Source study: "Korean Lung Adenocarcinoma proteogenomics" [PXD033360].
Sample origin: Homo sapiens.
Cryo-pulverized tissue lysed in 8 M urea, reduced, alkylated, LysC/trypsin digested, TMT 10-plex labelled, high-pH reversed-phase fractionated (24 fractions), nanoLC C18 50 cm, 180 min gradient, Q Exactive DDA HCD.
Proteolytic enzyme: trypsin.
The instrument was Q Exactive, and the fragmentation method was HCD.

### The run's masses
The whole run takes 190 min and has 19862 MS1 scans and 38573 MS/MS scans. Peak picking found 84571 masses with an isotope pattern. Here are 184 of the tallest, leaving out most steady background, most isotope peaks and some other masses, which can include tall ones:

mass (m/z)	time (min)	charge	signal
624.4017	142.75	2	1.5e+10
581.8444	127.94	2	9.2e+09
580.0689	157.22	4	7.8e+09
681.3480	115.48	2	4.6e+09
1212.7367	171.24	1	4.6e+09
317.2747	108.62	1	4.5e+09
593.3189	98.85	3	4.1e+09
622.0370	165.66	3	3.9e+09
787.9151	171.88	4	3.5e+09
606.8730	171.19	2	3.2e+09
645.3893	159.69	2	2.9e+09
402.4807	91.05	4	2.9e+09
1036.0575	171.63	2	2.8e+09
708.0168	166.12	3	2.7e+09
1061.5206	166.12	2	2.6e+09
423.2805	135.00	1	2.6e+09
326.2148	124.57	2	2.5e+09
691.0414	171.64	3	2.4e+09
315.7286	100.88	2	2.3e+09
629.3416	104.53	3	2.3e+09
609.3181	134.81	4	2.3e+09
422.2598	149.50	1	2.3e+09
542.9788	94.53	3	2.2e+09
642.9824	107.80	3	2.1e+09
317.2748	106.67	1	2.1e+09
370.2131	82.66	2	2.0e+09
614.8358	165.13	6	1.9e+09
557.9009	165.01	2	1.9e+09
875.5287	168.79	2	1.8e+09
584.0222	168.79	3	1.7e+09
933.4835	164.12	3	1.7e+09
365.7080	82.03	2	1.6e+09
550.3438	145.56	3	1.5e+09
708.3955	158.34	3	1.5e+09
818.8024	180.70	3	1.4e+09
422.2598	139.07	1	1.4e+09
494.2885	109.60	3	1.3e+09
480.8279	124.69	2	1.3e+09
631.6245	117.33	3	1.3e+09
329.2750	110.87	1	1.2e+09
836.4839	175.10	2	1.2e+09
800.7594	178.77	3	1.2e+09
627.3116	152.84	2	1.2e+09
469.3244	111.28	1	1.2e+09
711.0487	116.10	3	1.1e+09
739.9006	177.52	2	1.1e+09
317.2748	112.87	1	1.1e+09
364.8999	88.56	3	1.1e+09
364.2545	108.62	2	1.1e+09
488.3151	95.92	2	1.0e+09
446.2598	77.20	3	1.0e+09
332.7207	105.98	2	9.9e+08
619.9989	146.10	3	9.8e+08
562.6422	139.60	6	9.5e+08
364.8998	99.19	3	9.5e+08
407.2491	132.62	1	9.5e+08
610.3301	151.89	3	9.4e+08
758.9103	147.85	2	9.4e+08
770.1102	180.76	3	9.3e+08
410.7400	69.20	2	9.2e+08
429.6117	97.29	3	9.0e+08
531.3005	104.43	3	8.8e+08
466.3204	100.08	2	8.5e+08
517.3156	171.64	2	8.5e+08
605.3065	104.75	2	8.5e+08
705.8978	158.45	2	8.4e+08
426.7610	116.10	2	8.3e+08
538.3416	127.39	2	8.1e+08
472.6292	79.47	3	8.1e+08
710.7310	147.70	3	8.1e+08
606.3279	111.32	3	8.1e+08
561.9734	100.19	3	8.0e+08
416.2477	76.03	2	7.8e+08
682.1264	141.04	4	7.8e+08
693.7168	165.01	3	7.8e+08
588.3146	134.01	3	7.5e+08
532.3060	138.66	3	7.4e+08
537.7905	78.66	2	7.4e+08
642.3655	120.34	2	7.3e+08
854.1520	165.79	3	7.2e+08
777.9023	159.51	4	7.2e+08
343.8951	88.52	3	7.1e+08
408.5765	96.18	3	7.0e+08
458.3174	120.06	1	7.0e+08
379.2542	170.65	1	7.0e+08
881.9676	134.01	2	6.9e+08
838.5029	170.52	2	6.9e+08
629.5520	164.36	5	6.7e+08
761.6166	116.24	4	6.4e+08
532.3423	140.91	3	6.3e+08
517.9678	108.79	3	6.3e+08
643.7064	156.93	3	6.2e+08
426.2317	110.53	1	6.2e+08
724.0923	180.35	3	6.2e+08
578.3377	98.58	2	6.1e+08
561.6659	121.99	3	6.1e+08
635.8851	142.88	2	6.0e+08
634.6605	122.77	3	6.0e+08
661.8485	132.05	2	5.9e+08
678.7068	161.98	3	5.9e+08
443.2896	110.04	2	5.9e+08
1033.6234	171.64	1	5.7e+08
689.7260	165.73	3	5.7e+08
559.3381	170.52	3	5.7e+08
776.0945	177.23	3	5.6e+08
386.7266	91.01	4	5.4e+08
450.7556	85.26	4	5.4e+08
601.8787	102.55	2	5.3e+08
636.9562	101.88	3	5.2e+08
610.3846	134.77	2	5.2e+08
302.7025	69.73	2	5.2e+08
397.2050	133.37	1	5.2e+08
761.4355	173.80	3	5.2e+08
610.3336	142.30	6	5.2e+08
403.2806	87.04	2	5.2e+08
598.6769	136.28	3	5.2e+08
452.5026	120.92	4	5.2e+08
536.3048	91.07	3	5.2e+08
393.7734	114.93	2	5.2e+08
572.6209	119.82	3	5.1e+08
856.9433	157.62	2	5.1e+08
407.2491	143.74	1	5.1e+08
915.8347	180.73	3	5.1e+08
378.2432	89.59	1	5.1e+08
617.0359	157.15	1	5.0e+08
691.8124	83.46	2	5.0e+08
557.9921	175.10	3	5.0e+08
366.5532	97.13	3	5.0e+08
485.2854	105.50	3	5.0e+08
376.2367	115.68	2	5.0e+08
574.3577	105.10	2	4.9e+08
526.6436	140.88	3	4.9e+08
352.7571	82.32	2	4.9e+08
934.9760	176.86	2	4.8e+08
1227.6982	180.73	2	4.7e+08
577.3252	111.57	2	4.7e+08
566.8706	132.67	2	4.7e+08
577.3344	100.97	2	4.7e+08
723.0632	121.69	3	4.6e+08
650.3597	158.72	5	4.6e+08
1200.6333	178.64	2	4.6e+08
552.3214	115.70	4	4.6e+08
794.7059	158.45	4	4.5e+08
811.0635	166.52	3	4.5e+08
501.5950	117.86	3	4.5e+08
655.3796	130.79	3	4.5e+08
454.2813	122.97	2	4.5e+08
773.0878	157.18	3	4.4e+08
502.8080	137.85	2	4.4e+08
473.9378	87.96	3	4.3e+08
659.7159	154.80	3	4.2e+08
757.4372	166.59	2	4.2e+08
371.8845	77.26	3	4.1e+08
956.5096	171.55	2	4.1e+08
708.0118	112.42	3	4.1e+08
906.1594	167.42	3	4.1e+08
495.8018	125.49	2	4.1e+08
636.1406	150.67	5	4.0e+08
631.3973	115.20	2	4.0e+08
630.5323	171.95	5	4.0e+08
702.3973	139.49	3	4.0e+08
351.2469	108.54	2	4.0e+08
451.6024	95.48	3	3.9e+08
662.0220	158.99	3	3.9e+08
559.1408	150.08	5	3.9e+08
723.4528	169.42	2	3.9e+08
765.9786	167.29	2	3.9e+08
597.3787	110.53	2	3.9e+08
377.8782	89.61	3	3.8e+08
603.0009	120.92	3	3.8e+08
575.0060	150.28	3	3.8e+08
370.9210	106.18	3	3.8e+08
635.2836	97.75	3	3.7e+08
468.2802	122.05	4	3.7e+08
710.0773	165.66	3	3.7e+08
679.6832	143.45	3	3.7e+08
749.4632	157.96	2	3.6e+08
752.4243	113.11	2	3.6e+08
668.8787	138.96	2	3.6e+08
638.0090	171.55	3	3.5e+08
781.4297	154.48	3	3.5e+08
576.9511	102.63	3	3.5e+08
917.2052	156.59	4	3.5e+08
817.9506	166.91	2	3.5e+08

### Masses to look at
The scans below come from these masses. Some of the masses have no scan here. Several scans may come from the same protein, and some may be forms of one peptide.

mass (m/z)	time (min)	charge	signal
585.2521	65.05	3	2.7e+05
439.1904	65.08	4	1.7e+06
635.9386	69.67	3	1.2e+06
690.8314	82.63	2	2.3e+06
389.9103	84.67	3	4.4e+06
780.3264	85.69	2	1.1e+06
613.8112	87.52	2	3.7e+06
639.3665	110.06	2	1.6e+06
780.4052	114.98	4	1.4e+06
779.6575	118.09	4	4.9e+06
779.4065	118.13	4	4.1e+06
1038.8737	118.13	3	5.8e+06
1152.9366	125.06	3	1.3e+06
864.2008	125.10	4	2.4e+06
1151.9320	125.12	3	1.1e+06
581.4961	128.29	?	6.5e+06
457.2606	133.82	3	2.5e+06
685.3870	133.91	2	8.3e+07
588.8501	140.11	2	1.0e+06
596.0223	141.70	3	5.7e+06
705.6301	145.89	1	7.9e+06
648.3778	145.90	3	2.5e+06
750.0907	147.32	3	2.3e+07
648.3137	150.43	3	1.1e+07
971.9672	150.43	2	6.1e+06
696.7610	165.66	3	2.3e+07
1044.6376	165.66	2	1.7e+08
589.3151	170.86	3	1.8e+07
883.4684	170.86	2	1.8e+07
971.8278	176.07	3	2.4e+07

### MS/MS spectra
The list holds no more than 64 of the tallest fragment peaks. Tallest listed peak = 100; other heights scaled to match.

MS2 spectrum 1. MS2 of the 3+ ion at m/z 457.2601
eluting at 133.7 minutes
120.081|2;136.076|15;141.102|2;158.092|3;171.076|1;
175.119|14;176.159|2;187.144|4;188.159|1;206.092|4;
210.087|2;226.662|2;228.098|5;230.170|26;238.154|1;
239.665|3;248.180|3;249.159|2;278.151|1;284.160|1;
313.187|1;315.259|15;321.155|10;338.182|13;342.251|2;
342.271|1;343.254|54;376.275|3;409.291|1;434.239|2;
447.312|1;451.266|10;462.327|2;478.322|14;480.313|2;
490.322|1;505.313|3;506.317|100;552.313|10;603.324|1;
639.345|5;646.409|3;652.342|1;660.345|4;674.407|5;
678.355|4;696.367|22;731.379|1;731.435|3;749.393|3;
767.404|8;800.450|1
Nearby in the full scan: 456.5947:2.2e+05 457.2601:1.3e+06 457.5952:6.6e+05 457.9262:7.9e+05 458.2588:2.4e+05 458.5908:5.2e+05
Assignment: (tmt)-LYPAGSTIYR
Match confidence: 0.99
Next best: none close
Source protein: Mucin-5AC (MUC5AC, P98088)
Peak assignments: 136.076 imm Y, 158.092 y1-NH3, 175.119 y1, 230.170 cleaved tag, 315.259 a1, 321.155 y2-NH3, 338.182 y2, 343.254 b1, 434.239 y3-NH3, 451.266 y3, 478.322 a2, 506.317 b2, 552.313 y4, 639.345 y5, 646.409 a4, 674.407 b4, 678.355 y6-H2O, 696.367 y6, 731.435 b5, 749.393 y7-H2O, 767.404 y7, 800.450 b6-H2O

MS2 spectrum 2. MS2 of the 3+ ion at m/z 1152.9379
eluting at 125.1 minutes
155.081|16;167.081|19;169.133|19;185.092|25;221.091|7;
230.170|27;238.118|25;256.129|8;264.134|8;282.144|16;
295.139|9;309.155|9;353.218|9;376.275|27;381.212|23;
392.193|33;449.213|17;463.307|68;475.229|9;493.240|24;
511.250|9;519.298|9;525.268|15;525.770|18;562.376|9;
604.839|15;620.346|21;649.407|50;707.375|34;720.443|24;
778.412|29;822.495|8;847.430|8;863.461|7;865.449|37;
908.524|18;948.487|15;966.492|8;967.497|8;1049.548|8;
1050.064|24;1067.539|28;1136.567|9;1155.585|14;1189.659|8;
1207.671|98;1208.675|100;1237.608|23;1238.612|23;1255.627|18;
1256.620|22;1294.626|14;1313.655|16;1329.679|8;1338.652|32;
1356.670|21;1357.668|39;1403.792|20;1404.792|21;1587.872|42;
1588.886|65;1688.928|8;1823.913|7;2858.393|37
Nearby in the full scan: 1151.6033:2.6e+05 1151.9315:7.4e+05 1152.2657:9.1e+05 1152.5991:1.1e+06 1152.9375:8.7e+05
Assignment: (tmt)-TSTTSASTTSTTPGPGTTPSPVPTTSTASVSK(tmt) selected as M+3
Match confidence: 0.99
Next best: none close
Source protein: Mucin-5AC (MUC5AC, P98088)
Peak assignments: 155.081 int(PG), 167.081 int(PS-H2O), 185.092 int(PS), 230.170 cleaved tag, 238.118 int(TPG-H2O), 256.129 int(TPG), 264.134 int(PSP-H2O), 282.144 int(PSP), 309.155 int(PGPG), 376.275 y1, 381.212 int(PSPV), 463.307 y2, 511.250 int(PGPGTT), 519.298 b3, 562.376 y3, 620.346 b4, 649.407 y4, 707.375 b5, 720.443 y5, 778.412 b6, 847.430 b7-H2O, 865.449 b7, 908.524 y7, 948.487 b8-H2O, 966.492 b8, 967.497 b8 M+1, 1067.539 b9, 1136.567 b10-H2O, 1189.659 y10-H2O, 1207.671 y10, 1208.675 y10 M+1, 1237.608 b11-H2O, 1238.612 b11-H2O M+1, 1255.627 b11, 1256.620 b11 M+1, 1329.679 y26-H2O 2+, 1338.652 b12-H2O, 1356.670 b12, 1357.668 b12 M+1, 1403.792 y12, 1404.792 y12 M+1, 1587.872 y14, 1588.886 y14 M+1, 1688.928 y15

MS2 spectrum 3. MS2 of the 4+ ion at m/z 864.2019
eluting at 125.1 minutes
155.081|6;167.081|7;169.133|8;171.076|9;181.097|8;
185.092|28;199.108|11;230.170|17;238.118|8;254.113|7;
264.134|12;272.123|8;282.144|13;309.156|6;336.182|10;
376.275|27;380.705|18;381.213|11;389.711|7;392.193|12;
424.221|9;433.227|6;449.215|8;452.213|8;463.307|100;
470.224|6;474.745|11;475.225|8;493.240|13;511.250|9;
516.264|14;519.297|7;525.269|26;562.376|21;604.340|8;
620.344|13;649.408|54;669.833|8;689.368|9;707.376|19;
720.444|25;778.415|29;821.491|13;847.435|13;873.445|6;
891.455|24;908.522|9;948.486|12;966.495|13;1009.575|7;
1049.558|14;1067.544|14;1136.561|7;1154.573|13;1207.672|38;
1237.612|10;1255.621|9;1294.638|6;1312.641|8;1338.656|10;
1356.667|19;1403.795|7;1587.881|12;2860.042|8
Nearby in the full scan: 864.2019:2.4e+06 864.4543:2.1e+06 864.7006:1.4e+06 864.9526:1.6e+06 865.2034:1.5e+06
Assignment: (tmt)-TSTTSASTTSTTPGPGTTPSPVPTTSTASVSK(tmt)
Match confidence: 0.99
Next best: none close
Source protein: Mucin-5AC (MUC5AC, P98088)
Peak assignments: 155.081 int(PG), 167.081 int(PS-H2O), 181.097 int(TP-H2O), 185.092 int(PS), 199.108 int(TP), 230.170 cleaved tag, 264.134 int(PSP-H2O), 282.144 int(PSP), 309.156 int(PGPG), 376.275 y1, 381.213 int(PSPV), 463.307 y2, 511.250 int(PGPGTT), 519.297 b3, 562.376 y3, 604.340 y10 2+, 620.344 b4, 649.408 y4, 689.368 b5-H2O, 707.376 b5, 720.444 y5, 778.415 b6, 821.491 y6, 847.435 b7-H2O, 908.522 y7, 948.486 b8-H2O, 966.495 b8, 1009.575 y8, 1049.558 y20 2+, 1067.544 b9, 1136.561 b10-H2O, 1154.573 b10, 1207.672 y10, 1237.612 b11-H2O, 1255.621 b11, 1338.656 b12-H2O, 1356.667 b12, 1403.795 y12, 1587.881 y14

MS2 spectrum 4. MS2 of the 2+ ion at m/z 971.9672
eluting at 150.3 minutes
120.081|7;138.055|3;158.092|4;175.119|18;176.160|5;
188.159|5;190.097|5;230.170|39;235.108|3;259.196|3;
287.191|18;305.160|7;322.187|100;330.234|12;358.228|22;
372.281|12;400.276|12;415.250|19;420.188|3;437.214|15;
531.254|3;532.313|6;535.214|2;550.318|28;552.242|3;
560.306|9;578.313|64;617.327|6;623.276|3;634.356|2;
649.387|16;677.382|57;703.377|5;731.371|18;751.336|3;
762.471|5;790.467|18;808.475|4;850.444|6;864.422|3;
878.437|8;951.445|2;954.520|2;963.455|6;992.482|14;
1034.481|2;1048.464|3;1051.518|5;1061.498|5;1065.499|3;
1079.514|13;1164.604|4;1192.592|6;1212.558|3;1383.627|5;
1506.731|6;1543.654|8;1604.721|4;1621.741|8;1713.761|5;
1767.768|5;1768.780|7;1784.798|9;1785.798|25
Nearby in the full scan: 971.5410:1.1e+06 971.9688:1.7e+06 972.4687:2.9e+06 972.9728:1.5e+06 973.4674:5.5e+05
Assignment: (tmt)-GLC(cam)GNFNSIQADDFR
Match confidence: 0.99
Next best: none close
Source protein: Mucin-5AC (MUC5AC, P98088)
Peak assignments: 120.081 imm F, 158.092 y1-NH3, 175.119 y1, 230.170 cleaved tag, 259.196 a1, 287.191 b1, 305.160 y2-NH3, 322.187 y2, 372.281 a2, 400.276 b2, 420.188 y3-NH3, 437.214 y3, 532.313 a3, 535.214 y4-NH3, 552.242 y4, 560.306 b3, 617.327 b4, 623.276 y5, 703.377 a5, 731.371 b5, 751.336 y6, 850.444 a6, 864.422 y7, 878.437 b6, 951.445 y8, 963.455 precursor-NH3 2+, 992.482 b7, 1048.464 y9-NH3, 1051.518 a8, 1061.498 b8-H2O, 1065.499 y9, 1079.514 b8, 1164.604 a9, 1192.592 b9, 1212.558 y10, 1383.627 y12, 1506.731 b12, 1543.654 y13, 1604.721 b13-NH3, 1621.741 b13

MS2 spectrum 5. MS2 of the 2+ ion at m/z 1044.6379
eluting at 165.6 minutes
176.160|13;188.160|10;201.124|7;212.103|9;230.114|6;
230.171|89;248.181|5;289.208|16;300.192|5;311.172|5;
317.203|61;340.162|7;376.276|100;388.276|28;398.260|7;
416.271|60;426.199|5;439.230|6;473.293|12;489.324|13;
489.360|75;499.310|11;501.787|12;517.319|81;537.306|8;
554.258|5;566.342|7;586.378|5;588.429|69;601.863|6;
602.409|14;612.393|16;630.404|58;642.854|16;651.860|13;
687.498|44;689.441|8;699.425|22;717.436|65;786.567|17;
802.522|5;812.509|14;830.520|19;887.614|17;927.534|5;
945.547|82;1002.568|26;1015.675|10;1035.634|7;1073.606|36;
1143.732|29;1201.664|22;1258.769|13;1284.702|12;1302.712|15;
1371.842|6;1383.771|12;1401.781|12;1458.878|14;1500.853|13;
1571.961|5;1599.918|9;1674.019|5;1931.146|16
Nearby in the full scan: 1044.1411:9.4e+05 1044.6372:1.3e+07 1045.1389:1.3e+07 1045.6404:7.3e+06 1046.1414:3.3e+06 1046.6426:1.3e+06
Assignment: (tmt)-SVTLSLDGAQTVVVIK(tmt)
Match confidence: 0.99
Next best: none close
Source protein: Mucin-5AC (MUC5AC, P98088)
Peak assignments: 201.124 int(VT), 212.103 int(QT-H2O), 230.114 int(QT), 230.171 cleaved tag, 289.208 a1, 300.192 int(TVV), 317.203 b1, 376.276 y1, 388.276 a2, 398.260 b2-H2O, 416.271 b2, 489.324 a3, 489.360 y2, 499.310 b3-H2O, 517.319 b3, 588.429 y3, 602.409 a4, 612.393 b4-H2O, 630.404 b4, 687.498 y4, 689.441 a5, 699.425 b5-H2O, 717.436 b5, 786.567 y5, 802.522 a6, 812.509 b6-H2O, 830.520 b6, 887.614 y6, 927.534 b7-H2O, 945.547 b7, 1002.568 b8, 1015.675 y7, 1035.634 precursor-H2O 2+, 1073.606 b9, 1143.732 y9, 1201.664 b10, 1258.769 y10, 1284.702 b11-H2O, 1302.712 b11, 1371.842 y11, 1383.771 b12-H2O, 1401.781 b12, 1458.878 y12, 1500.853 b13, 1571.961 y13, 1599.918 b14

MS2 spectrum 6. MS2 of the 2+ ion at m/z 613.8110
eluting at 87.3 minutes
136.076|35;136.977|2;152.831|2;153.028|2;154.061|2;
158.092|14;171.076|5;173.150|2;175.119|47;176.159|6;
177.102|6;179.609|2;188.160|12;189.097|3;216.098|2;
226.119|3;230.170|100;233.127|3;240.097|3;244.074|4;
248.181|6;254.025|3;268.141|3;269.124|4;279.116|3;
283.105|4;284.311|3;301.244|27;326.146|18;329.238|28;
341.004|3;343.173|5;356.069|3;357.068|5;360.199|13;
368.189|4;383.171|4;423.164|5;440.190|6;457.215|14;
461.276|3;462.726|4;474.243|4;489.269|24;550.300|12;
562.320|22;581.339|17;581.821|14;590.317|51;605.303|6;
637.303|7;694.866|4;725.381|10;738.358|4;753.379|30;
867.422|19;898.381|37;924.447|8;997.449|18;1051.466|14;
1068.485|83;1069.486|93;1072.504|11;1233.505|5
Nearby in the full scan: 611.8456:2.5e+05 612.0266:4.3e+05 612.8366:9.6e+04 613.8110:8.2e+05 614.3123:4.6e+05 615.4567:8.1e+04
Assignment: (tmt)-VC(cam)TYNGQR
Match confidence: 0.99
Next best: none close
Source protein: Mucin-5AC (MUC5AC, P98088)
Peak assignments: 136.076 imm Y, 158.092 y1-NH3, 175.119 y1, 230.170 cleaved tag, 301.244 a1, 329.238 b1, 343.173 y3-NH3, 360.199 y3, 457.215 y4-NH3, 461.276 a2, 474.243 y4, 489.269 b2, 562.320 a3, 590.317 b3, 605.303 precursor-NH3 2+, 637.303 y5, 725.381 a4, 738.358 y6, 753.379 b4, 867.422 b5, 898.381 y7, 924.447 b6

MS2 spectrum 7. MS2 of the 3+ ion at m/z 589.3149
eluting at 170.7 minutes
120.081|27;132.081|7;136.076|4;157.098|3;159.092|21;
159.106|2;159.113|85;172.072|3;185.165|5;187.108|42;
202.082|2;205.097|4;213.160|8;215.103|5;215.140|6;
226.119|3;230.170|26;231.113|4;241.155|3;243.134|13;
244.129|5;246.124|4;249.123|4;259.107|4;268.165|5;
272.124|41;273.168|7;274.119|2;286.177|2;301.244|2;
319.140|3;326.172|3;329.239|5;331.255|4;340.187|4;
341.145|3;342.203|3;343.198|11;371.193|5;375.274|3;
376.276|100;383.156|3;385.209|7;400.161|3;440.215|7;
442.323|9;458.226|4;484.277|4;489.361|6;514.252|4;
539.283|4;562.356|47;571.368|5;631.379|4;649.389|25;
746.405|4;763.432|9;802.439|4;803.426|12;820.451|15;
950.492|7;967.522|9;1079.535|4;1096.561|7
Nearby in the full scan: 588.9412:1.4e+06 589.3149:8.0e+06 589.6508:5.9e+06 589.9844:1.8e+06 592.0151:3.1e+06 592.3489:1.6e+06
Assignment: SVVGDVLEFGNSWK(tmt)
Match confidence: 0.99
Next best: none close
Source protein: Mucin-5AC (MUC5AC, P98088)
Peak assignments: 120.081 imm F, 157.098 int(VG), 159.092 imm W, 159.113 a2, 172.072 int(GN), 185.165 int(VL-CO), 187.108 b2, 202.082 int(NS), 205.097 int(FG), 213.160 int(VL), 215.103 int(DV), 215.140 int(LE-CO), 230.170 cleaved tag, 243.134 int(LE), 246.124 int(SW-CO), 259.107 int(GNS), 268.165 b3-H2O, 272.124 int(VGD), 273.168 y2-NH3 2+, 274.119 int(SW), 286.177 b3, 319.140 int(FGN), 342.203 int(VLE), 343.198 b4, 371.193 int(VVGD), 376.276 y1, 385.209 int(GDVL), 440.215 b5-H2O, 458.226 b5, 539.283 b6-H2O, 562.356 y2, 631.379 y3-H2O, 649.389 y3, 746.405 y4-NH3, 763.432 y4, 802.439 y5-H2O, 803.426 y5-NH3, 820.451 y5, 950.492 y6-NH3, 967.522 y6, 1079.535 y7-NH3, 1096.561 y7

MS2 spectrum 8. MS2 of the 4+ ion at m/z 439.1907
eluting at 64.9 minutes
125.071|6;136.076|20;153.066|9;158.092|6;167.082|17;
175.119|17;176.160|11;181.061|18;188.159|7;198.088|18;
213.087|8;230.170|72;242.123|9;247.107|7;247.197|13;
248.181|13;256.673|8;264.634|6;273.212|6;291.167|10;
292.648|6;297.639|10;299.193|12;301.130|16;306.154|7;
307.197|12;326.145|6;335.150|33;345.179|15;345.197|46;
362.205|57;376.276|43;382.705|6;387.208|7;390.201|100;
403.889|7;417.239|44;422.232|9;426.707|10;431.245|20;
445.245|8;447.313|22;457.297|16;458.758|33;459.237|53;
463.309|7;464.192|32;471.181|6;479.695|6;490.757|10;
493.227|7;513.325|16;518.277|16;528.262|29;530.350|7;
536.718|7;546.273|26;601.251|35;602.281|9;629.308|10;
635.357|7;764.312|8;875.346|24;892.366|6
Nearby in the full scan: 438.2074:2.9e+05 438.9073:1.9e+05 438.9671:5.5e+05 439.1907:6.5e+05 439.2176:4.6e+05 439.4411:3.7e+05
Assignment: (tmt)-C(cam)PNNM(ox)QYHEC(cam)R
Match confidence: 0.99
Next best: none close
Source protein: Mucin-5AC (MUC5AC, P98088)
Peak assignments: 136.076 imm Y, 158.092 y1-NH3, 175.119 y1, 230.170 cleaved tag, 301.130 y4 2+, 326.145 int(PNN), 335.150 y2, 362.205 a1, 390.201 b1, 464.192 y3, 601.251 y4, 764.312 y5, 875.346 y6-NH3, 892.366 y6

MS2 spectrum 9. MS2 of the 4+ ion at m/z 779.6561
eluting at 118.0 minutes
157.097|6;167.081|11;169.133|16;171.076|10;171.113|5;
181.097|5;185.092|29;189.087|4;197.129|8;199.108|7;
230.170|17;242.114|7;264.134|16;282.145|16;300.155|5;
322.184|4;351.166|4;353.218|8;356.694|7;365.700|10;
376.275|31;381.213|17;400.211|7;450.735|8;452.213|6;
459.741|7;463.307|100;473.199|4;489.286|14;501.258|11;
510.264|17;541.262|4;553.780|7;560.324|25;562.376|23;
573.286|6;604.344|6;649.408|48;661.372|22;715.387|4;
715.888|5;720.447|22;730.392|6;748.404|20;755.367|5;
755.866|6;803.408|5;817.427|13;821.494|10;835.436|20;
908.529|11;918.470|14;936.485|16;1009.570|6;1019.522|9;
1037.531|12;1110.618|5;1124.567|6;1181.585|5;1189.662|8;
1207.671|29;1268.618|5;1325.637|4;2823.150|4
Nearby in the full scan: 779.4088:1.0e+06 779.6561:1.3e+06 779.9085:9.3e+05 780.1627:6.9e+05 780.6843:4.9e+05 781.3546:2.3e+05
Assignment: (tmt)-TSAATSSTTSGSGTTPSPVPTTSTASVSK(tmt) selected as M+1
Match confidence: 0.99
Next best: none close
Source protein: Mucin-5AC (MUC5AC, P98088)
Peak assignments: 157.097 int(PS-CO), 167.081 int(PS-H2O), 169.133 int(PV-CO), 171.076 int(TS-H2O), 171.113 int(TP-CO), 181.097 int(TP-H2O), 185.092 int(PS), 189.087 int(TS), 197.129 int(PV), 199.108 int(TP), 230.170 cleaved tag, 264.134 int(PSP-H2O), 282.145 int(PSP), 300.155 int(TTP), 376.275 y1, 381.213 int(PSPV), 463.307 y2, 489.286 b3, 560.324 b4, 562.376 y3, 604.344 y10 2+, 649.408 y4, 661.372 b5, 720.447 y5, 730.392 b6-H2O, 748.404 b6, 817.427 b7-H2O, 821.494 y6, 835.436 b7, 908.529 y7, 918.470 b8-H2O, 936.485 b8, 1009.570 y8, 1019.522 b9-H2O, 1037.531 b9, 1110.618 y9, 1124.567 b10, 1181.585 b11, 1189.662 y10-H2O, 1207.671 y10, 1268.618 b12, 1325.637 b13

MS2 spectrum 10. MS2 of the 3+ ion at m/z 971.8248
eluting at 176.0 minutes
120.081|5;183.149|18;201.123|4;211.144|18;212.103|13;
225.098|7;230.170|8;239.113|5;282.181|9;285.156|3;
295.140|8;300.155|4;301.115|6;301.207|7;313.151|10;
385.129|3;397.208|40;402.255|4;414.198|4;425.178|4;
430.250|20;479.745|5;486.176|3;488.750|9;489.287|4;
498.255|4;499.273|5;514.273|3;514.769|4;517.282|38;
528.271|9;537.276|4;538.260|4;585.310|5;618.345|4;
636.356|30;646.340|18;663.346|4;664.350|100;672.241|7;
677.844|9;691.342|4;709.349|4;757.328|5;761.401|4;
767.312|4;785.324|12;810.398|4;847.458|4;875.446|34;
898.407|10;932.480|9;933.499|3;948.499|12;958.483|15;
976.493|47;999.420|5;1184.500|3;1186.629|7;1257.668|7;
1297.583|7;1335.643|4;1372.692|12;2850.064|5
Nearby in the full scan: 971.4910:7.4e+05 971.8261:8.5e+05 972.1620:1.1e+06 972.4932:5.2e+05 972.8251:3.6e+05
Assignment: (tmt)-AESFPNTPLADLGQDVIC(cam)SHTEGLI
Match confidence: 0.90
Next best: none close
Source protein: Mucin-5AC (MUC5AC, P98088)
Peak assignments: 120.081 imm F, 183.149 int(PL-CO), 211.144 int(PL), 212.103 int(PN), 225.098 int(SH), 230.170 cleaved tag, 239.113 int(HT), 282.181 int(PLA), 295.140 int(PNT-H2O), 300.155 int(LAD), 301.115 int(GQD), 301.207 b1, 313.151 int(PNT), 385.129 int(C(cam)SH), 397.208 int(PLAD), 402.255 a2, 414.198 int(DLGQ), 425.178 int(HTEG), 430.250 b2, 486.176 int(C(cam)SHT), 489.287 a3, 499.273 b3-H2O, 517.282 b3, 636.356 a4, 646.340 b4-H2O, 664.350 b4, 761.401 b5, 875.446 b6, 898.407 y8-H2O, 948.499 a7, 958.483 b7-H2O, 976.493 b7, 1186.629 b9, 1257.668 b10, 1372.692 b11

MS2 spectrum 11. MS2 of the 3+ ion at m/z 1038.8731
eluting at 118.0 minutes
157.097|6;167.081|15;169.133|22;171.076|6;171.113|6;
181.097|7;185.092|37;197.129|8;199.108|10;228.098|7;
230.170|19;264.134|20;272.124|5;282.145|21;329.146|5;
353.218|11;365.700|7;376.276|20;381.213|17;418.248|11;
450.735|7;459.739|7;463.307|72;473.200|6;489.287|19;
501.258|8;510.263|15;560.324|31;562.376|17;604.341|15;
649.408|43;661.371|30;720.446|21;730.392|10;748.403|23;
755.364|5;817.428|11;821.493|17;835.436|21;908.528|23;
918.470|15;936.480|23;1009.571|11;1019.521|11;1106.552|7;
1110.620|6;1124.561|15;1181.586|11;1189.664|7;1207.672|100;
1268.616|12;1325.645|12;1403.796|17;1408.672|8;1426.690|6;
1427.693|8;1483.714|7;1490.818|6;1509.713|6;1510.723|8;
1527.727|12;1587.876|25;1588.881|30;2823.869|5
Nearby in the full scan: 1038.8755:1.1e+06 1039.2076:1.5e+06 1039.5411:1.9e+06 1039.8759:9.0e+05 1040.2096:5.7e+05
Assignment: (tmt)-TSAATSSTTSGSGTTPSPVPTTSTASVSK(tmt)
Match confidence: 0.99
Next best: none close
Source protein: Mucin-5AC (MUC5AC, P98088)
Peak assignments: 157.097 int(PS-CO), 167.081 int(PS-H2O), 169.133 int(PV-CO), 171.113 int(TP-CO), 181.097 int(TP-H2O), 185.092 int(PS), 197.129 int(PV), 199.108 int(TP), 230.170 cleaved tag, 264.134 int(PSP-H2O), 282.145 int(PSP), 376.276 y1, 381.213 int(PSPV), 418.248 b2, 463.307 y2, 489.287 b3, 560.324 b4, 562.376 y3, 604.341 y10 2+, 649.408 y4, 661.371 b5, 720.446 y5, 730.392 b6-H2O, 748.403 b6, 817.428 b7-H2O, 821.493 y6, 835.436 b7, 908.528 y7, 918.470 b8-H2O, 936.480 b8, 1009.571 y8, 1019.521 b9-H2O, 1106.552 b10-H2O, 1110.620 y9, 1124.561 b10, 1181.586 b11, 1189.664 y10-H2O, 1207.672 y10, 1268.616 b12, 1325.645 b13, 1403.796 y12, 1408.672 b14-H2O, 1426.690 b14, 1427.693 b14 M+1, 1490.818 y13, 1509.713 b15-H2O, 1510.723 b15-H2O M+1, 1527.727 b15, 1587.876 y14, 1588.881 y14 M+1

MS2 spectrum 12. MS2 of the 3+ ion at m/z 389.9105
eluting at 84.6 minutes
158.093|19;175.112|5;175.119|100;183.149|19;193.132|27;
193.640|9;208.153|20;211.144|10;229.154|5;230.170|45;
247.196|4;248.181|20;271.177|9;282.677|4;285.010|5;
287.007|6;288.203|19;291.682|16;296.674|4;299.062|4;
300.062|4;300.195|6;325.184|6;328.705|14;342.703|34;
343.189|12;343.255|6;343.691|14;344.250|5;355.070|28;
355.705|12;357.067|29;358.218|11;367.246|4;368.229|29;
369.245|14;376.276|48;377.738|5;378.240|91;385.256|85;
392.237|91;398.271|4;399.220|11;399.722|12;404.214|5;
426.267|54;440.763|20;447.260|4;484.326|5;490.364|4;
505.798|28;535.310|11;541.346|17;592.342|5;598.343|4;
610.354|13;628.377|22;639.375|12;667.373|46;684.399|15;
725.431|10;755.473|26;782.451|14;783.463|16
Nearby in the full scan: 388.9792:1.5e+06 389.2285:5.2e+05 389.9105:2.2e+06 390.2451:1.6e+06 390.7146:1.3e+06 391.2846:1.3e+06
Assignment: (tmt)-RGPSGVPLR
Match confidence: 0.99
Next best: none close
Source protein: Mucin-5AC (MUC5AC, P98088)
Peak assignments: 158.093 y1-NH3, 175.119 y1, 183.149 int(PL-CO), 193.132 y3 2+, 193.640 b1 2+, 211.144 int(PL), 230.170 cleaved tag, 271.177 y5 2+, 288.203 y2, 342.703 b5 2+, 367.246 y3-H2O, 368.229 y3-NH3, 385.256 y3, 392.237 b6 2+, 426.267 b2-NH3, 440.763 b7 2+, 484.326 y4, 541.346 y5, 610.354 b4-NH3, 628.377 y6, 667.373 b5-NH3, 684.399 b5, 725.431 y7, 755.473 a6, 782.451 y8, 783.463 b6

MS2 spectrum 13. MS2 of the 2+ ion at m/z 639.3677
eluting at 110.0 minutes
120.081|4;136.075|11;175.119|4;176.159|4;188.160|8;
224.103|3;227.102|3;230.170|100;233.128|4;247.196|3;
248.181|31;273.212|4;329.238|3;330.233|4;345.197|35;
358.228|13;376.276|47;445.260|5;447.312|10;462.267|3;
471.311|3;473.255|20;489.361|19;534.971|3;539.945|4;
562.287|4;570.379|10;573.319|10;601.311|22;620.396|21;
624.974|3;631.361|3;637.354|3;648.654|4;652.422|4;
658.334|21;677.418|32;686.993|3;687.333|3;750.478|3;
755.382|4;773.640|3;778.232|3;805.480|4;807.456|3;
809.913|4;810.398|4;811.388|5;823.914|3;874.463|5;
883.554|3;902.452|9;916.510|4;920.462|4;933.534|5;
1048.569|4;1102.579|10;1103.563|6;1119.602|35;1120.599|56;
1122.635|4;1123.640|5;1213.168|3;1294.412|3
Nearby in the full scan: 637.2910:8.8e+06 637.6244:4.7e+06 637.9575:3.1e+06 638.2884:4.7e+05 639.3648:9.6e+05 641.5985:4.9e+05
Assignment: (tmt)-DQQGPFK(tmt)
Match confidence: 0.99
Next best: none close
Source protein: Mucin-5AC (MUC5AC, P98088)
Peak assignments: 120.081 imm F, 230.170 cleaved tag, 345.197 b1, 376.276 y1, 445.260 a2, 473.255 b2, 573.319 a3, 601.311 b3, 620.396 y3, 658.334 b4, 677.418 y4, 755.382 b5, 805.480 y5, 874.463 a6, 902.452 b6, 916.510 y6-NH3, 933.534 y6

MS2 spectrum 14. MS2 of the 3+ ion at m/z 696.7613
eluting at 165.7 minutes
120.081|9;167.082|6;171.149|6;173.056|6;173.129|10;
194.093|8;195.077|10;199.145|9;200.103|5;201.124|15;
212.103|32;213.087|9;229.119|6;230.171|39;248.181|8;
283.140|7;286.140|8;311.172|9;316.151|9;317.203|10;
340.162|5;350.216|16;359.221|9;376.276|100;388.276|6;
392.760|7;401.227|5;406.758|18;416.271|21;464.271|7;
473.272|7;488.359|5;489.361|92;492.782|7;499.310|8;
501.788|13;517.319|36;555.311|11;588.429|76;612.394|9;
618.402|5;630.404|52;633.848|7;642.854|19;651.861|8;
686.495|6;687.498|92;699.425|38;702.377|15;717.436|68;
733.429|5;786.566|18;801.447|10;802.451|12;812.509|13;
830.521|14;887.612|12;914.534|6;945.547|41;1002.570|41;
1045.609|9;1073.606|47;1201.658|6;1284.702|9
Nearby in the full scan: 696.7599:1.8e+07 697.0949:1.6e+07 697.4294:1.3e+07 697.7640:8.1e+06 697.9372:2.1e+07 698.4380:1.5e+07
The same neutral mass as scan 5, in a different charge state and at about the same time. The peaks in common include scan 5's b9, b10, y1, y2, y3, y4, y5 and y6.
Assignment: (tmt)-SVTLSLDGAQTVVVIK(tmt)
Match confidence: 0.99
Next best: none close
Source protein: Mucin-5AC (MUC5AC, P98088)
Peak assignments: 171.149 int(VV-CO), 173.056 int(DG), 173.129 int(VT-CO), 199.145 int(VV), 200.103 int(AQ), 201.124 int(VT), 229.119 int(LD), 230.171 cleaved tag, 286.140 int(LDG), 316.151 int(SLD), 317.203 b1, 376.276 y1, 388.276 a2, 416.271 b2, 489.361 y2, 499.310 b3-H2O, 517.319 b3, 588.429 y3, 612.394 b4-H2O, 630.404 b4, 687.498 y4, 699.425 b5-H2O, 717.436 b5, 786.566 y5, 812.509 b6-H2O, 830.521 b6, 887.612 y6, 945.547 b7, 1002.570 b8, 1045.609 a9, 1073.606 b9, 1201.658 b10, 1284.702 b11-H2O

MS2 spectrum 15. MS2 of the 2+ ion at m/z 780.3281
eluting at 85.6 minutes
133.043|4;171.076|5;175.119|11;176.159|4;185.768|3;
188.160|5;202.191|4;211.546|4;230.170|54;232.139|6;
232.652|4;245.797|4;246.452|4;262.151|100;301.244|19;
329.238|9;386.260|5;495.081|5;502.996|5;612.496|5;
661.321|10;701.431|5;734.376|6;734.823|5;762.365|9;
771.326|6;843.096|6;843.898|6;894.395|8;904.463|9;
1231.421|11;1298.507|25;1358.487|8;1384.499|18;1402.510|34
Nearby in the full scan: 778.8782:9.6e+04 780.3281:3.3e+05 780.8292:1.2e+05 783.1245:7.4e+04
Assignment: (tmt)-VGC(cam)N(deam)TC(cam)TC(cam)DSR
Match confidence: 0.99
Next best: none close
Source protein: Mucin-5AC (MUC5AC, P98088)
Peak assignments: 133.043 imm C(cam), 175.119 y1, 230.170 cleaved tag, 262.151 y2, 301.244 a1, 329.238 b1, 386.260 b2, 661.321 b4, 762.365 b5, 771.326 precursor-H2O 2+, 1231.421 y10, 1298.507 b9

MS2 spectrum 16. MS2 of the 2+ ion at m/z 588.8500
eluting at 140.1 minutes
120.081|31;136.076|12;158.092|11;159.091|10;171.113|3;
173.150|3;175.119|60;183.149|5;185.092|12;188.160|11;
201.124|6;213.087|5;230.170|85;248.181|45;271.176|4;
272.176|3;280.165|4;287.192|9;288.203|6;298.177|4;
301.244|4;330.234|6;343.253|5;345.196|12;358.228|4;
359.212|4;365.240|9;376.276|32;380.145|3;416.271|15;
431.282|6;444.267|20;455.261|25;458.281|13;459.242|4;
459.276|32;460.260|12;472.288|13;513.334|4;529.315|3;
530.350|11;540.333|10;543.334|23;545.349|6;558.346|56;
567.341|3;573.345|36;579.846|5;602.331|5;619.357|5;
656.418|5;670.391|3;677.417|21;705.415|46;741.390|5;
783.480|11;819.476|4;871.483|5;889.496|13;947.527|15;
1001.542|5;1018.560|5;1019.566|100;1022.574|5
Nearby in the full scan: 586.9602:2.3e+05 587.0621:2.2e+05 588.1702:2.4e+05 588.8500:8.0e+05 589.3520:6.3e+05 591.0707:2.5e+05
Assignment: (tmt)-GATVFPSLR
Match confidence: 0.99
Next best: none close
Source protein: Mucin-5AC (MUC5AC, P98088)
Peak assignments: 120.081 imm F, 158.092 y1-NH3, 175.119 y1, 230.170 cleaved tag, 271.176 y2-NH3, 280.165 int(PSL-H2O), 287.192 b1, 288.203 y2, 298.177 int(PSL), 330.234 a2, 358.228 b2, 431.282 a3, 455.261 y4-NH3, 459.276 b3, 472.288 y4, 530.350 a4, 540.333 b4-H2O, 558.346 b4, 579.846 precursor-H2O 2+, 602.331 y5-NH3, 619.357 y5, 677.417 a5, 705.415 b5, 819.476 y7, 871.483 b7-H2O, 889.496 b7

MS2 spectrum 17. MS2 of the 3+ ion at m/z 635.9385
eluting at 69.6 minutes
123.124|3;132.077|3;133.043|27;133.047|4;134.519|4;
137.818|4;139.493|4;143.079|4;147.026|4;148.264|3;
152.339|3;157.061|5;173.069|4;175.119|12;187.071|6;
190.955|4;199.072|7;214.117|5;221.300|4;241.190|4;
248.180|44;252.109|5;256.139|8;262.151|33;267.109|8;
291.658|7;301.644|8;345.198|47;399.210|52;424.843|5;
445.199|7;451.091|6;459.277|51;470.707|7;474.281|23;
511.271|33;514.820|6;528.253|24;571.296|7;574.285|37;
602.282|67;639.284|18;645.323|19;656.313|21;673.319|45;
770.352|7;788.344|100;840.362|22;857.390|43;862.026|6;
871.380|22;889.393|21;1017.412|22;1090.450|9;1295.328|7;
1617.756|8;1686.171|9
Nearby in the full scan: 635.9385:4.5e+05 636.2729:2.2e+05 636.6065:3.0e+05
Assignment: (tmt)-S(fo)PC(cam)ADTC(cam)SNQEHSR
Match confidence: 0.90
Next best: none close
Source protein: Mucin-5AC (MUC5AC, P98088)
Peak assignments: 133.043 imm C(cam), 175.119 y1, 187.071 int(AD), 262.151 y2, 267.109 int(EH), 345.198 b1, 399.210 y3, 528.253 y4, 574.285 a3, 602.282 b3, 639.284 y5-NH3, 645.323 a4, 656.313 y5, 673.319 b4, 770.352 y6, 788.344 b5, 840.362 y7-NH3, 857.390 y7, 871.380 b6-H2O, 889.393 b6, 1017.412 y8

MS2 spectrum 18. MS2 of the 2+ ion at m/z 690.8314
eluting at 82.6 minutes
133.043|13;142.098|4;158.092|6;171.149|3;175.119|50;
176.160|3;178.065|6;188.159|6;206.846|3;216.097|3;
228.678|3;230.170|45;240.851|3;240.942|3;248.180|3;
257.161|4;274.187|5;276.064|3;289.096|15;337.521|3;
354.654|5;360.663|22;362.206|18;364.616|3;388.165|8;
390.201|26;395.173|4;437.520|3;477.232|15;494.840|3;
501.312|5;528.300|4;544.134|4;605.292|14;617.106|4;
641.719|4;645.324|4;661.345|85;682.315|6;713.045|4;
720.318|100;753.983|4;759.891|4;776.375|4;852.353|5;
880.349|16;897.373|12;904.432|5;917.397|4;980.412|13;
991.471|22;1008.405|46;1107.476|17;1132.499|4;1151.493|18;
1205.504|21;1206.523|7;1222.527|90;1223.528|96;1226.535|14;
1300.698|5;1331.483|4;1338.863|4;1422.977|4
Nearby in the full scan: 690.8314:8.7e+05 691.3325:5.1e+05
Assignment: (tmt)-C(cam)SQDC(cam)QVVR
Match confidence: 0.99
Next best: none close
Source protein: Mucin-5AC (MUC5AC, P98088)
Peak assignments: 133.043 imm C(cam), 158.092 y1-NH3, 175.119 y1, 216.097 int(SQ), 230.170 cleaved tag, 257.161 y2-NH3, 274.187 y2, 276.064 int(DC(cam)), 289.096 int(C(cam)Q), 362.206 a1, 388.165 int(C(cam)QV), 390.201 b1, 477.232 b2, 501.312 y4, 605.292 b3, 661.345 y5, 682.315 precursor-NH3 2+, 720.318 b4, 776.375 y6, 852.353 a5, 880.349 b5, 904.432 y7, 980.412 a6, 991.471 y8, 1008.405 b6, 1107.476 b7

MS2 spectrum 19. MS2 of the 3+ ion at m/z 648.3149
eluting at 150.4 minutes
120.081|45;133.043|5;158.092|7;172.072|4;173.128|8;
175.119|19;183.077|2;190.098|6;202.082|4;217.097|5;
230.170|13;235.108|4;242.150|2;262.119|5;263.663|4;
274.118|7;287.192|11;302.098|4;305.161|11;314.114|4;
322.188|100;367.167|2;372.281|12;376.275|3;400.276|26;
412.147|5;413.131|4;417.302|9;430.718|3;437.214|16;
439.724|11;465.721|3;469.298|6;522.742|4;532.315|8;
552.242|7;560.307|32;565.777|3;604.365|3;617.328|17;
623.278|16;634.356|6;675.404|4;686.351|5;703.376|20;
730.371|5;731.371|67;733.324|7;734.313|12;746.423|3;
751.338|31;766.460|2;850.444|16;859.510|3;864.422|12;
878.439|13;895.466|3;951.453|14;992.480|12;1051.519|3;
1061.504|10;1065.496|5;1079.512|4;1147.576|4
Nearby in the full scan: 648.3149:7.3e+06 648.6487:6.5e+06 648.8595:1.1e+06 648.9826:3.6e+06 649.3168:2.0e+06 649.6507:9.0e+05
Same neutral mass as scan 4, in a different charge state and at about the same time. Recurring here: scan 4's y2, y3, y4, y5, y6, y7, y8 and y9.
Assignment: (tmt)-GLC(cam)GNFNSIQADDFR
Match confidence: 0.99
Next best: none close
Source protein: Mucin-5AC (MUC5AC, P98088)
Peak assignments: 120.081 imm F, 133.043 imm C(cam), 158.092 y1-NH3, 172.072 int(GN), 175.119 y1, 202.082 int(NS), 230.170 cleaved tag, 242.150 int(IQ), 262.119 int(NF), 287.192 b1, 302.098 int(ADD), 305.161 y2-NH3, 322.188 y2, 367.167 y6-H2O 2+, 372.281 a2, 400.276 b2, 437.214 y3, 532.315 a3, 552.242 y4, 560.307 b3, 617.328 b4, 623.278 y5, 703.376 a5, 731.371 b5, 733.324 y6-H2O, 734.313 y6-NH3, 751.338 y6, 850.444 a6, 864.422 y7, 878.439 b6, 951.453 y8, 992.480 b7, 1051.519 a8, 1061.504 b8-H2O, 1065.496 y9, 1079.512 b8

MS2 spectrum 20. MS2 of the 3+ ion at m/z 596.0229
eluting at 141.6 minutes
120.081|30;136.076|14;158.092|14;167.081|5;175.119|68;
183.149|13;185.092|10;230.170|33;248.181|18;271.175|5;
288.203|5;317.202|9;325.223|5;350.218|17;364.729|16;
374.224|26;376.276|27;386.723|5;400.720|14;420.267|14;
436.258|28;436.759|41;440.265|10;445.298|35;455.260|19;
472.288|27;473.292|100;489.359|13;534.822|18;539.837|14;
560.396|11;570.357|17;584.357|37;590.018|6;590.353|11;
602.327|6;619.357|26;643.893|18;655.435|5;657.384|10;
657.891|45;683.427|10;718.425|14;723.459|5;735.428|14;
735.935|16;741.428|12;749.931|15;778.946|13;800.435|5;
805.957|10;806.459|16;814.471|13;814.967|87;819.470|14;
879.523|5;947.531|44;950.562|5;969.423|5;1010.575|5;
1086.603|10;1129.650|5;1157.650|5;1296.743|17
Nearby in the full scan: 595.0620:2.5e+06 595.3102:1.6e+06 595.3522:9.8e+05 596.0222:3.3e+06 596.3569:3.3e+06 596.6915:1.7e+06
Compared with scan 16, the neutral mass is about 609.36 Da heavier. Recurring here: that scan's y1, y2, y4, y5 and y7.
Assignment: (tmt)-SGVPLRGATVFPSLR
Match confidence: 0.99
Next best: none close
Source protein: Mucin-5AC (MUC5AC, P98088)
Peak assignments: 120.081 imm F, 158.092 y1-NH3, 167.081 int(PS-H2O), 175.119 y1, 185.092 int(PS), 230.170 cleaved tag, 271.175 y2-NH3, 288.203 y2, 317.202 b1, 374.224 b2, 420.267 b6 2+, 440.265 b7-NH3 2+, 445.298 a3, 455.260 y4-NH3, 472.288 y4, 473.292 b3, 534.822 b9 2+, 584.357 b10 2+, 590.018 precursor-H2O 3+, 590.353 precursor-NH3 3+, 602.327 y5-NH3, 619.357 y5, 655.435 a5, 657.384 y12 2+, 657.891 b11 2+, 683.427 b5, 718.425 y6, 735.428 y14 2+, 735.935 y14 2+ M+1, 749.931 b13 2+, 819.470 y7, 879.523 b7-NH3, 947.531 y9, 950.562 b8-NH3, 1086.603 y10-NH3

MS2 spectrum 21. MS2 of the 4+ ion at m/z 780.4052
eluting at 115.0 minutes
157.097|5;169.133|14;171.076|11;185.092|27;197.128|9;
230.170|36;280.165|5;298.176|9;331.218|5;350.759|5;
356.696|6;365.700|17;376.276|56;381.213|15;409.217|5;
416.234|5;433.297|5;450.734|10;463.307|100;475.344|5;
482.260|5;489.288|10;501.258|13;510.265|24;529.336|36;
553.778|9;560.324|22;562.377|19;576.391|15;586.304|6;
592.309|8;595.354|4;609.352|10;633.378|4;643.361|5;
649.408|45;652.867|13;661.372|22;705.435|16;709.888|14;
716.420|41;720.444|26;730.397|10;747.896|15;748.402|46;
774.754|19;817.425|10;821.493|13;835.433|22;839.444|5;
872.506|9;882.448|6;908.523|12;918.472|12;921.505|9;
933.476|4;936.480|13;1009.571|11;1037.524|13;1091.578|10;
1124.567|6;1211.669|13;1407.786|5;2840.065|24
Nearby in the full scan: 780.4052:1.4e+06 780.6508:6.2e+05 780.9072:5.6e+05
Assignment: (tmt)-TSAATSSTTSGSGTTPSPVTTTSTASVSK(tmt)
Match confidence: 0.99
Next best: none close
Source protein: Mucin-5AC (MUC5AC, P98088)
Peak assignments: 157.097 int(PS-CO), 169.133 int(PV-CO), 185.092 int(PS), 197.128 int(PV), 230.170 cleaved tag, 280.165 int(PVT-H2O), 298.176 int(PVT), 331.218 b1, 376.276 y1, 381.213 int(PSPV), 463.307 y2, 482.260 int(PSPVT), 489.288 b3, 560.324 b4, 562.377 y3, 633.378 a5, 643.361 b5-H2O, 649.408 y4, 661.372 b5, 720.444 y5, 730.397 b6-H2O, 748.402 b6, 817.425 b7-H2O, 821.493 y6, 835.433 b7, 908.523 y7, 918.472 b8-H2O, 936.480 b8, 1009.571 y8, 1037.524 b9, 1124.567 b10, 1211.669 y10, 1407.786 y12

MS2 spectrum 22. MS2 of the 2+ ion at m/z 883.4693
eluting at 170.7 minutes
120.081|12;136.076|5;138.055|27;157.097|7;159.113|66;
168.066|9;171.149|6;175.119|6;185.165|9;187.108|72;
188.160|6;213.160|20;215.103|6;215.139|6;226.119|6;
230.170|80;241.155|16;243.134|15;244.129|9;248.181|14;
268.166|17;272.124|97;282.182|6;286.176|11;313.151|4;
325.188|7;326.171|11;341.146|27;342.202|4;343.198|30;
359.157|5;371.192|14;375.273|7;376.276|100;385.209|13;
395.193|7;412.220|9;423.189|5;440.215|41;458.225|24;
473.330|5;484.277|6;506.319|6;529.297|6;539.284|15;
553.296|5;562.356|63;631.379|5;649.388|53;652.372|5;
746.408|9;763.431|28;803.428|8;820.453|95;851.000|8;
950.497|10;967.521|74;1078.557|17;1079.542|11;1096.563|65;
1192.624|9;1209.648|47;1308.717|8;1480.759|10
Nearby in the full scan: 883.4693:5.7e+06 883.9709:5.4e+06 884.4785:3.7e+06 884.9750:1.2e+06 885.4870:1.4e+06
Same neutral mass as scan 7, at another charge and at about the same time. Recurring here: that scan's b5, y1, y2, y3, y4, y5, y6 and y7.
Assignment: SVVGDVLEFGNSWK(tmt)
Match confidence: 0.99
Next best: none close
Source protein: Mucin-5AC (MUC5AC, P98088)
Peak assignments: 120.081 imm F, 157.097 int(VG), 159.113 a2, 185.165 int(VL-CO), 187.108 b2, 213.160 int(VL), 215.103 int(DV), 215.139 int(LE-CO), 230.170 cleaved tag, 243.134 int(LE), 268.166 b3-H2O, 272.124 int(VGD), 286.176 b3, 325.188 b4-H2O, 342.202 int(VLE), 343.198 b4, 371.192 int(VVGD), 376.276 y1, 385.209 int(GDVL), 440.215 b5-H2O, 458.225 b5, 539.284 b6-H2O, 562.356 y2, 631.379 y3-H2O, 649.388 y3, 652.372 b7-H2O, 746.408 y4-NH3, 763.431 y4, 803.428 y5-NH3, 820.453 y5, 950.497 y6-NH3, 967.521 y6, 1078.557 y7-H2O, 1079.542 y7-NH3, 1096.563 y7, 1192.624 y8-NH3, 1209.648 y8, 1308.717 y9, 1480.759 y11

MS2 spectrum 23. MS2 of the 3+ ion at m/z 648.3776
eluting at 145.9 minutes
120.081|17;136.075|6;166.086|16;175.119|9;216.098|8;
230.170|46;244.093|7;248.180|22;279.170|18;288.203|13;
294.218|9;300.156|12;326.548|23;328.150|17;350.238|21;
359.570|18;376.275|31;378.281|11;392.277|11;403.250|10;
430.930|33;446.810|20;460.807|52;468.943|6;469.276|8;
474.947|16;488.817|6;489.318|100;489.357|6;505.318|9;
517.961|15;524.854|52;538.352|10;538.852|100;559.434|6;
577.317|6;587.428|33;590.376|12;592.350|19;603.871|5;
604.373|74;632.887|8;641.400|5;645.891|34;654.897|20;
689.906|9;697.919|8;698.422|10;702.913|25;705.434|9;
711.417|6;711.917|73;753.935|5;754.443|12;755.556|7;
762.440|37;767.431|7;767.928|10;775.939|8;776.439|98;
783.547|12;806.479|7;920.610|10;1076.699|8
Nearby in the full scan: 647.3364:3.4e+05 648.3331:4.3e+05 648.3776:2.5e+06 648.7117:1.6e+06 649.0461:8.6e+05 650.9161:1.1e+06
Assignment: (tmt)-K(tmt)PVHGVMTNEIIF
Match confidence: 0.99
Next best: none close
Source protein: Mucin-5AC (MUC5AC, P98088)
Peak assignments: 120.081 imm F, 166.086 y1, 216.098 int(TN), 230.170 cleaved tag, 244.093 int(NE), 279.170 y2, 294.218 b1 2+, 392.277 b3 2+, 460.807 b4 2+, 489.318 b5 2+, 538.852 b6 2+, 559.434 a1, 587.428 b1, 604.373 b7 2+, 645.891 b8-H2O 2+, 654.897 b8 2+, 702.913 b9-H2O 2+, 711.917 b9 2+, 755.556 a3, 767.431 b10-H2O 2+, 767.928 b10-NH3 2+, 776.439 b10 2+, 783.547 b3, 920.610 b4, 1076.699 b6

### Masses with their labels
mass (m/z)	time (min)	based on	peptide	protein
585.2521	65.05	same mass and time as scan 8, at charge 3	(tmt)-C(cam)PNNM(ox)QYHEC(cam)R	MUC5AC
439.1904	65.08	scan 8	(tmt)-C(cam)PNNM(ox)QYHEC(cam)R	MUC5AC
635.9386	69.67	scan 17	(tmt)-S(fo)PC(cam)ADTC(cam)SNQEHSR	MUC5AC
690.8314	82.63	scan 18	(tmt)-C(cam)SQDC(cam)QVVR	MUC5AC
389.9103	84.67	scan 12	(tmt)-RGPSGVPLR	MUC5AC
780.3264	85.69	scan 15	(tmt)-VGC(cam)N(deam)TC(cam)TC(cam)DSR	MUC5AC
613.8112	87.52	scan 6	(tmt)-VC(cam)TYNGQR	MUC5AC
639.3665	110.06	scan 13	(tmt)-DQQGPFK(tmt)	MUC5AC
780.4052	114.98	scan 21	(tmt)-TSAATSSTTSGSGTTPSPVTTTSTASVSK(tmt)	MUC5AC
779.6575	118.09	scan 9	(tmt)-TSAATSSTTSGSGTTPSPVPTTSTASVSK(tmt) selected as M+1	MUC5AC
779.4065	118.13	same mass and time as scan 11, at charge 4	(tmt)-TSAATSSTTSGSGTTPSPVPTTSTASVSK(tmt)	MUC5AC
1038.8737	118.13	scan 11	(tmt)-TSAATSSTTSGSGTTPSPVPTTSTASVSK(tmt)	MUC5AC
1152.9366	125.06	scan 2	(tmt)-TSTTSASTTSTTPGPGTTPSPVPTTSTASVSK(tmt) selected as M+3	MUC5AC
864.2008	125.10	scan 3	(tmt)-TSTTSASTTSTTPGPGTTPSPVPTTSTASVSK(tmt)	MUC5AC
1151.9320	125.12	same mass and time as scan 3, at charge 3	(tmt)-TSTTSASTTSTTPGPGTTPSPVPTTSTASVSK(tmt)	MUC5AC
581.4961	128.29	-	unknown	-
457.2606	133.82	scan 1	(tmt)-LYPAGSTIYR	MUC5AC
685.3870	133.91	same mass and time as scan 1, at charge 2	(tmt)-LYPAGSTIYR	MUC5AC
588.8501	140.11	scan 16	(tmt)-GATVFPSLR	MUC5AC
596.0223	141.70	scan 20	(tmt)-SGVPLRGATVFPSLR	MUC5AC
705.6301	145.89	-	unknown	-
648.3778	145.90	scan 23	(tmt)-K(tmt)PVHGVMTNEIIF	MUC5AC
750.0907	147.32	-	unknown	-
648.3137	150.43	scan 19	(tmt)-GLC(cam)GNFNSIQADDFR	MUC5AC
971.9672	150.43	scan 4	(tmt)-GLC(cam)GNFNSIQADDFR	MUC5AC
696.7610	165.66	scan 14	(tmt)-SVTLSLDGAQTVVVIK(tmt)	MUC5AC
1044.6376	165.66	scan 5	(tmt)-SVTLSLDGAQTVVVIK(tmt)	MUC5AC
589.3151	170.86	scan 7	SVVGDVLEFGNSWK(tmt)	MUC5AC
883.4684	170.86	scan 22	SVVGDVLEFGNSWK(tmt)	MUC5AC
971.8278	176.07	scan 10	(tmt)-AESFPNTPLADLGQDVIC(cam)SHTEGLI	MUC5AC

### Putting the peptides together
- Scans 1, 2, 3, 4, 5, 6, 7, 8, 9, 10, 11, 12, 13, 14, 15, 16, 17, 18, 19, 20, 21, 22 and 23: 18 peptides of Mucin-5AC (MUC5AC, P98088). These scans cover residues 47-64, 338-362, 489-504, 569-583, 880-890, 1053-1066, 1276-1283, 1626-1650, 1823-1829, 3170-3201, 3471-3499, 3904-3932, 4790-4799, 4812-4820 and 4993-5005 of its 5654 residues.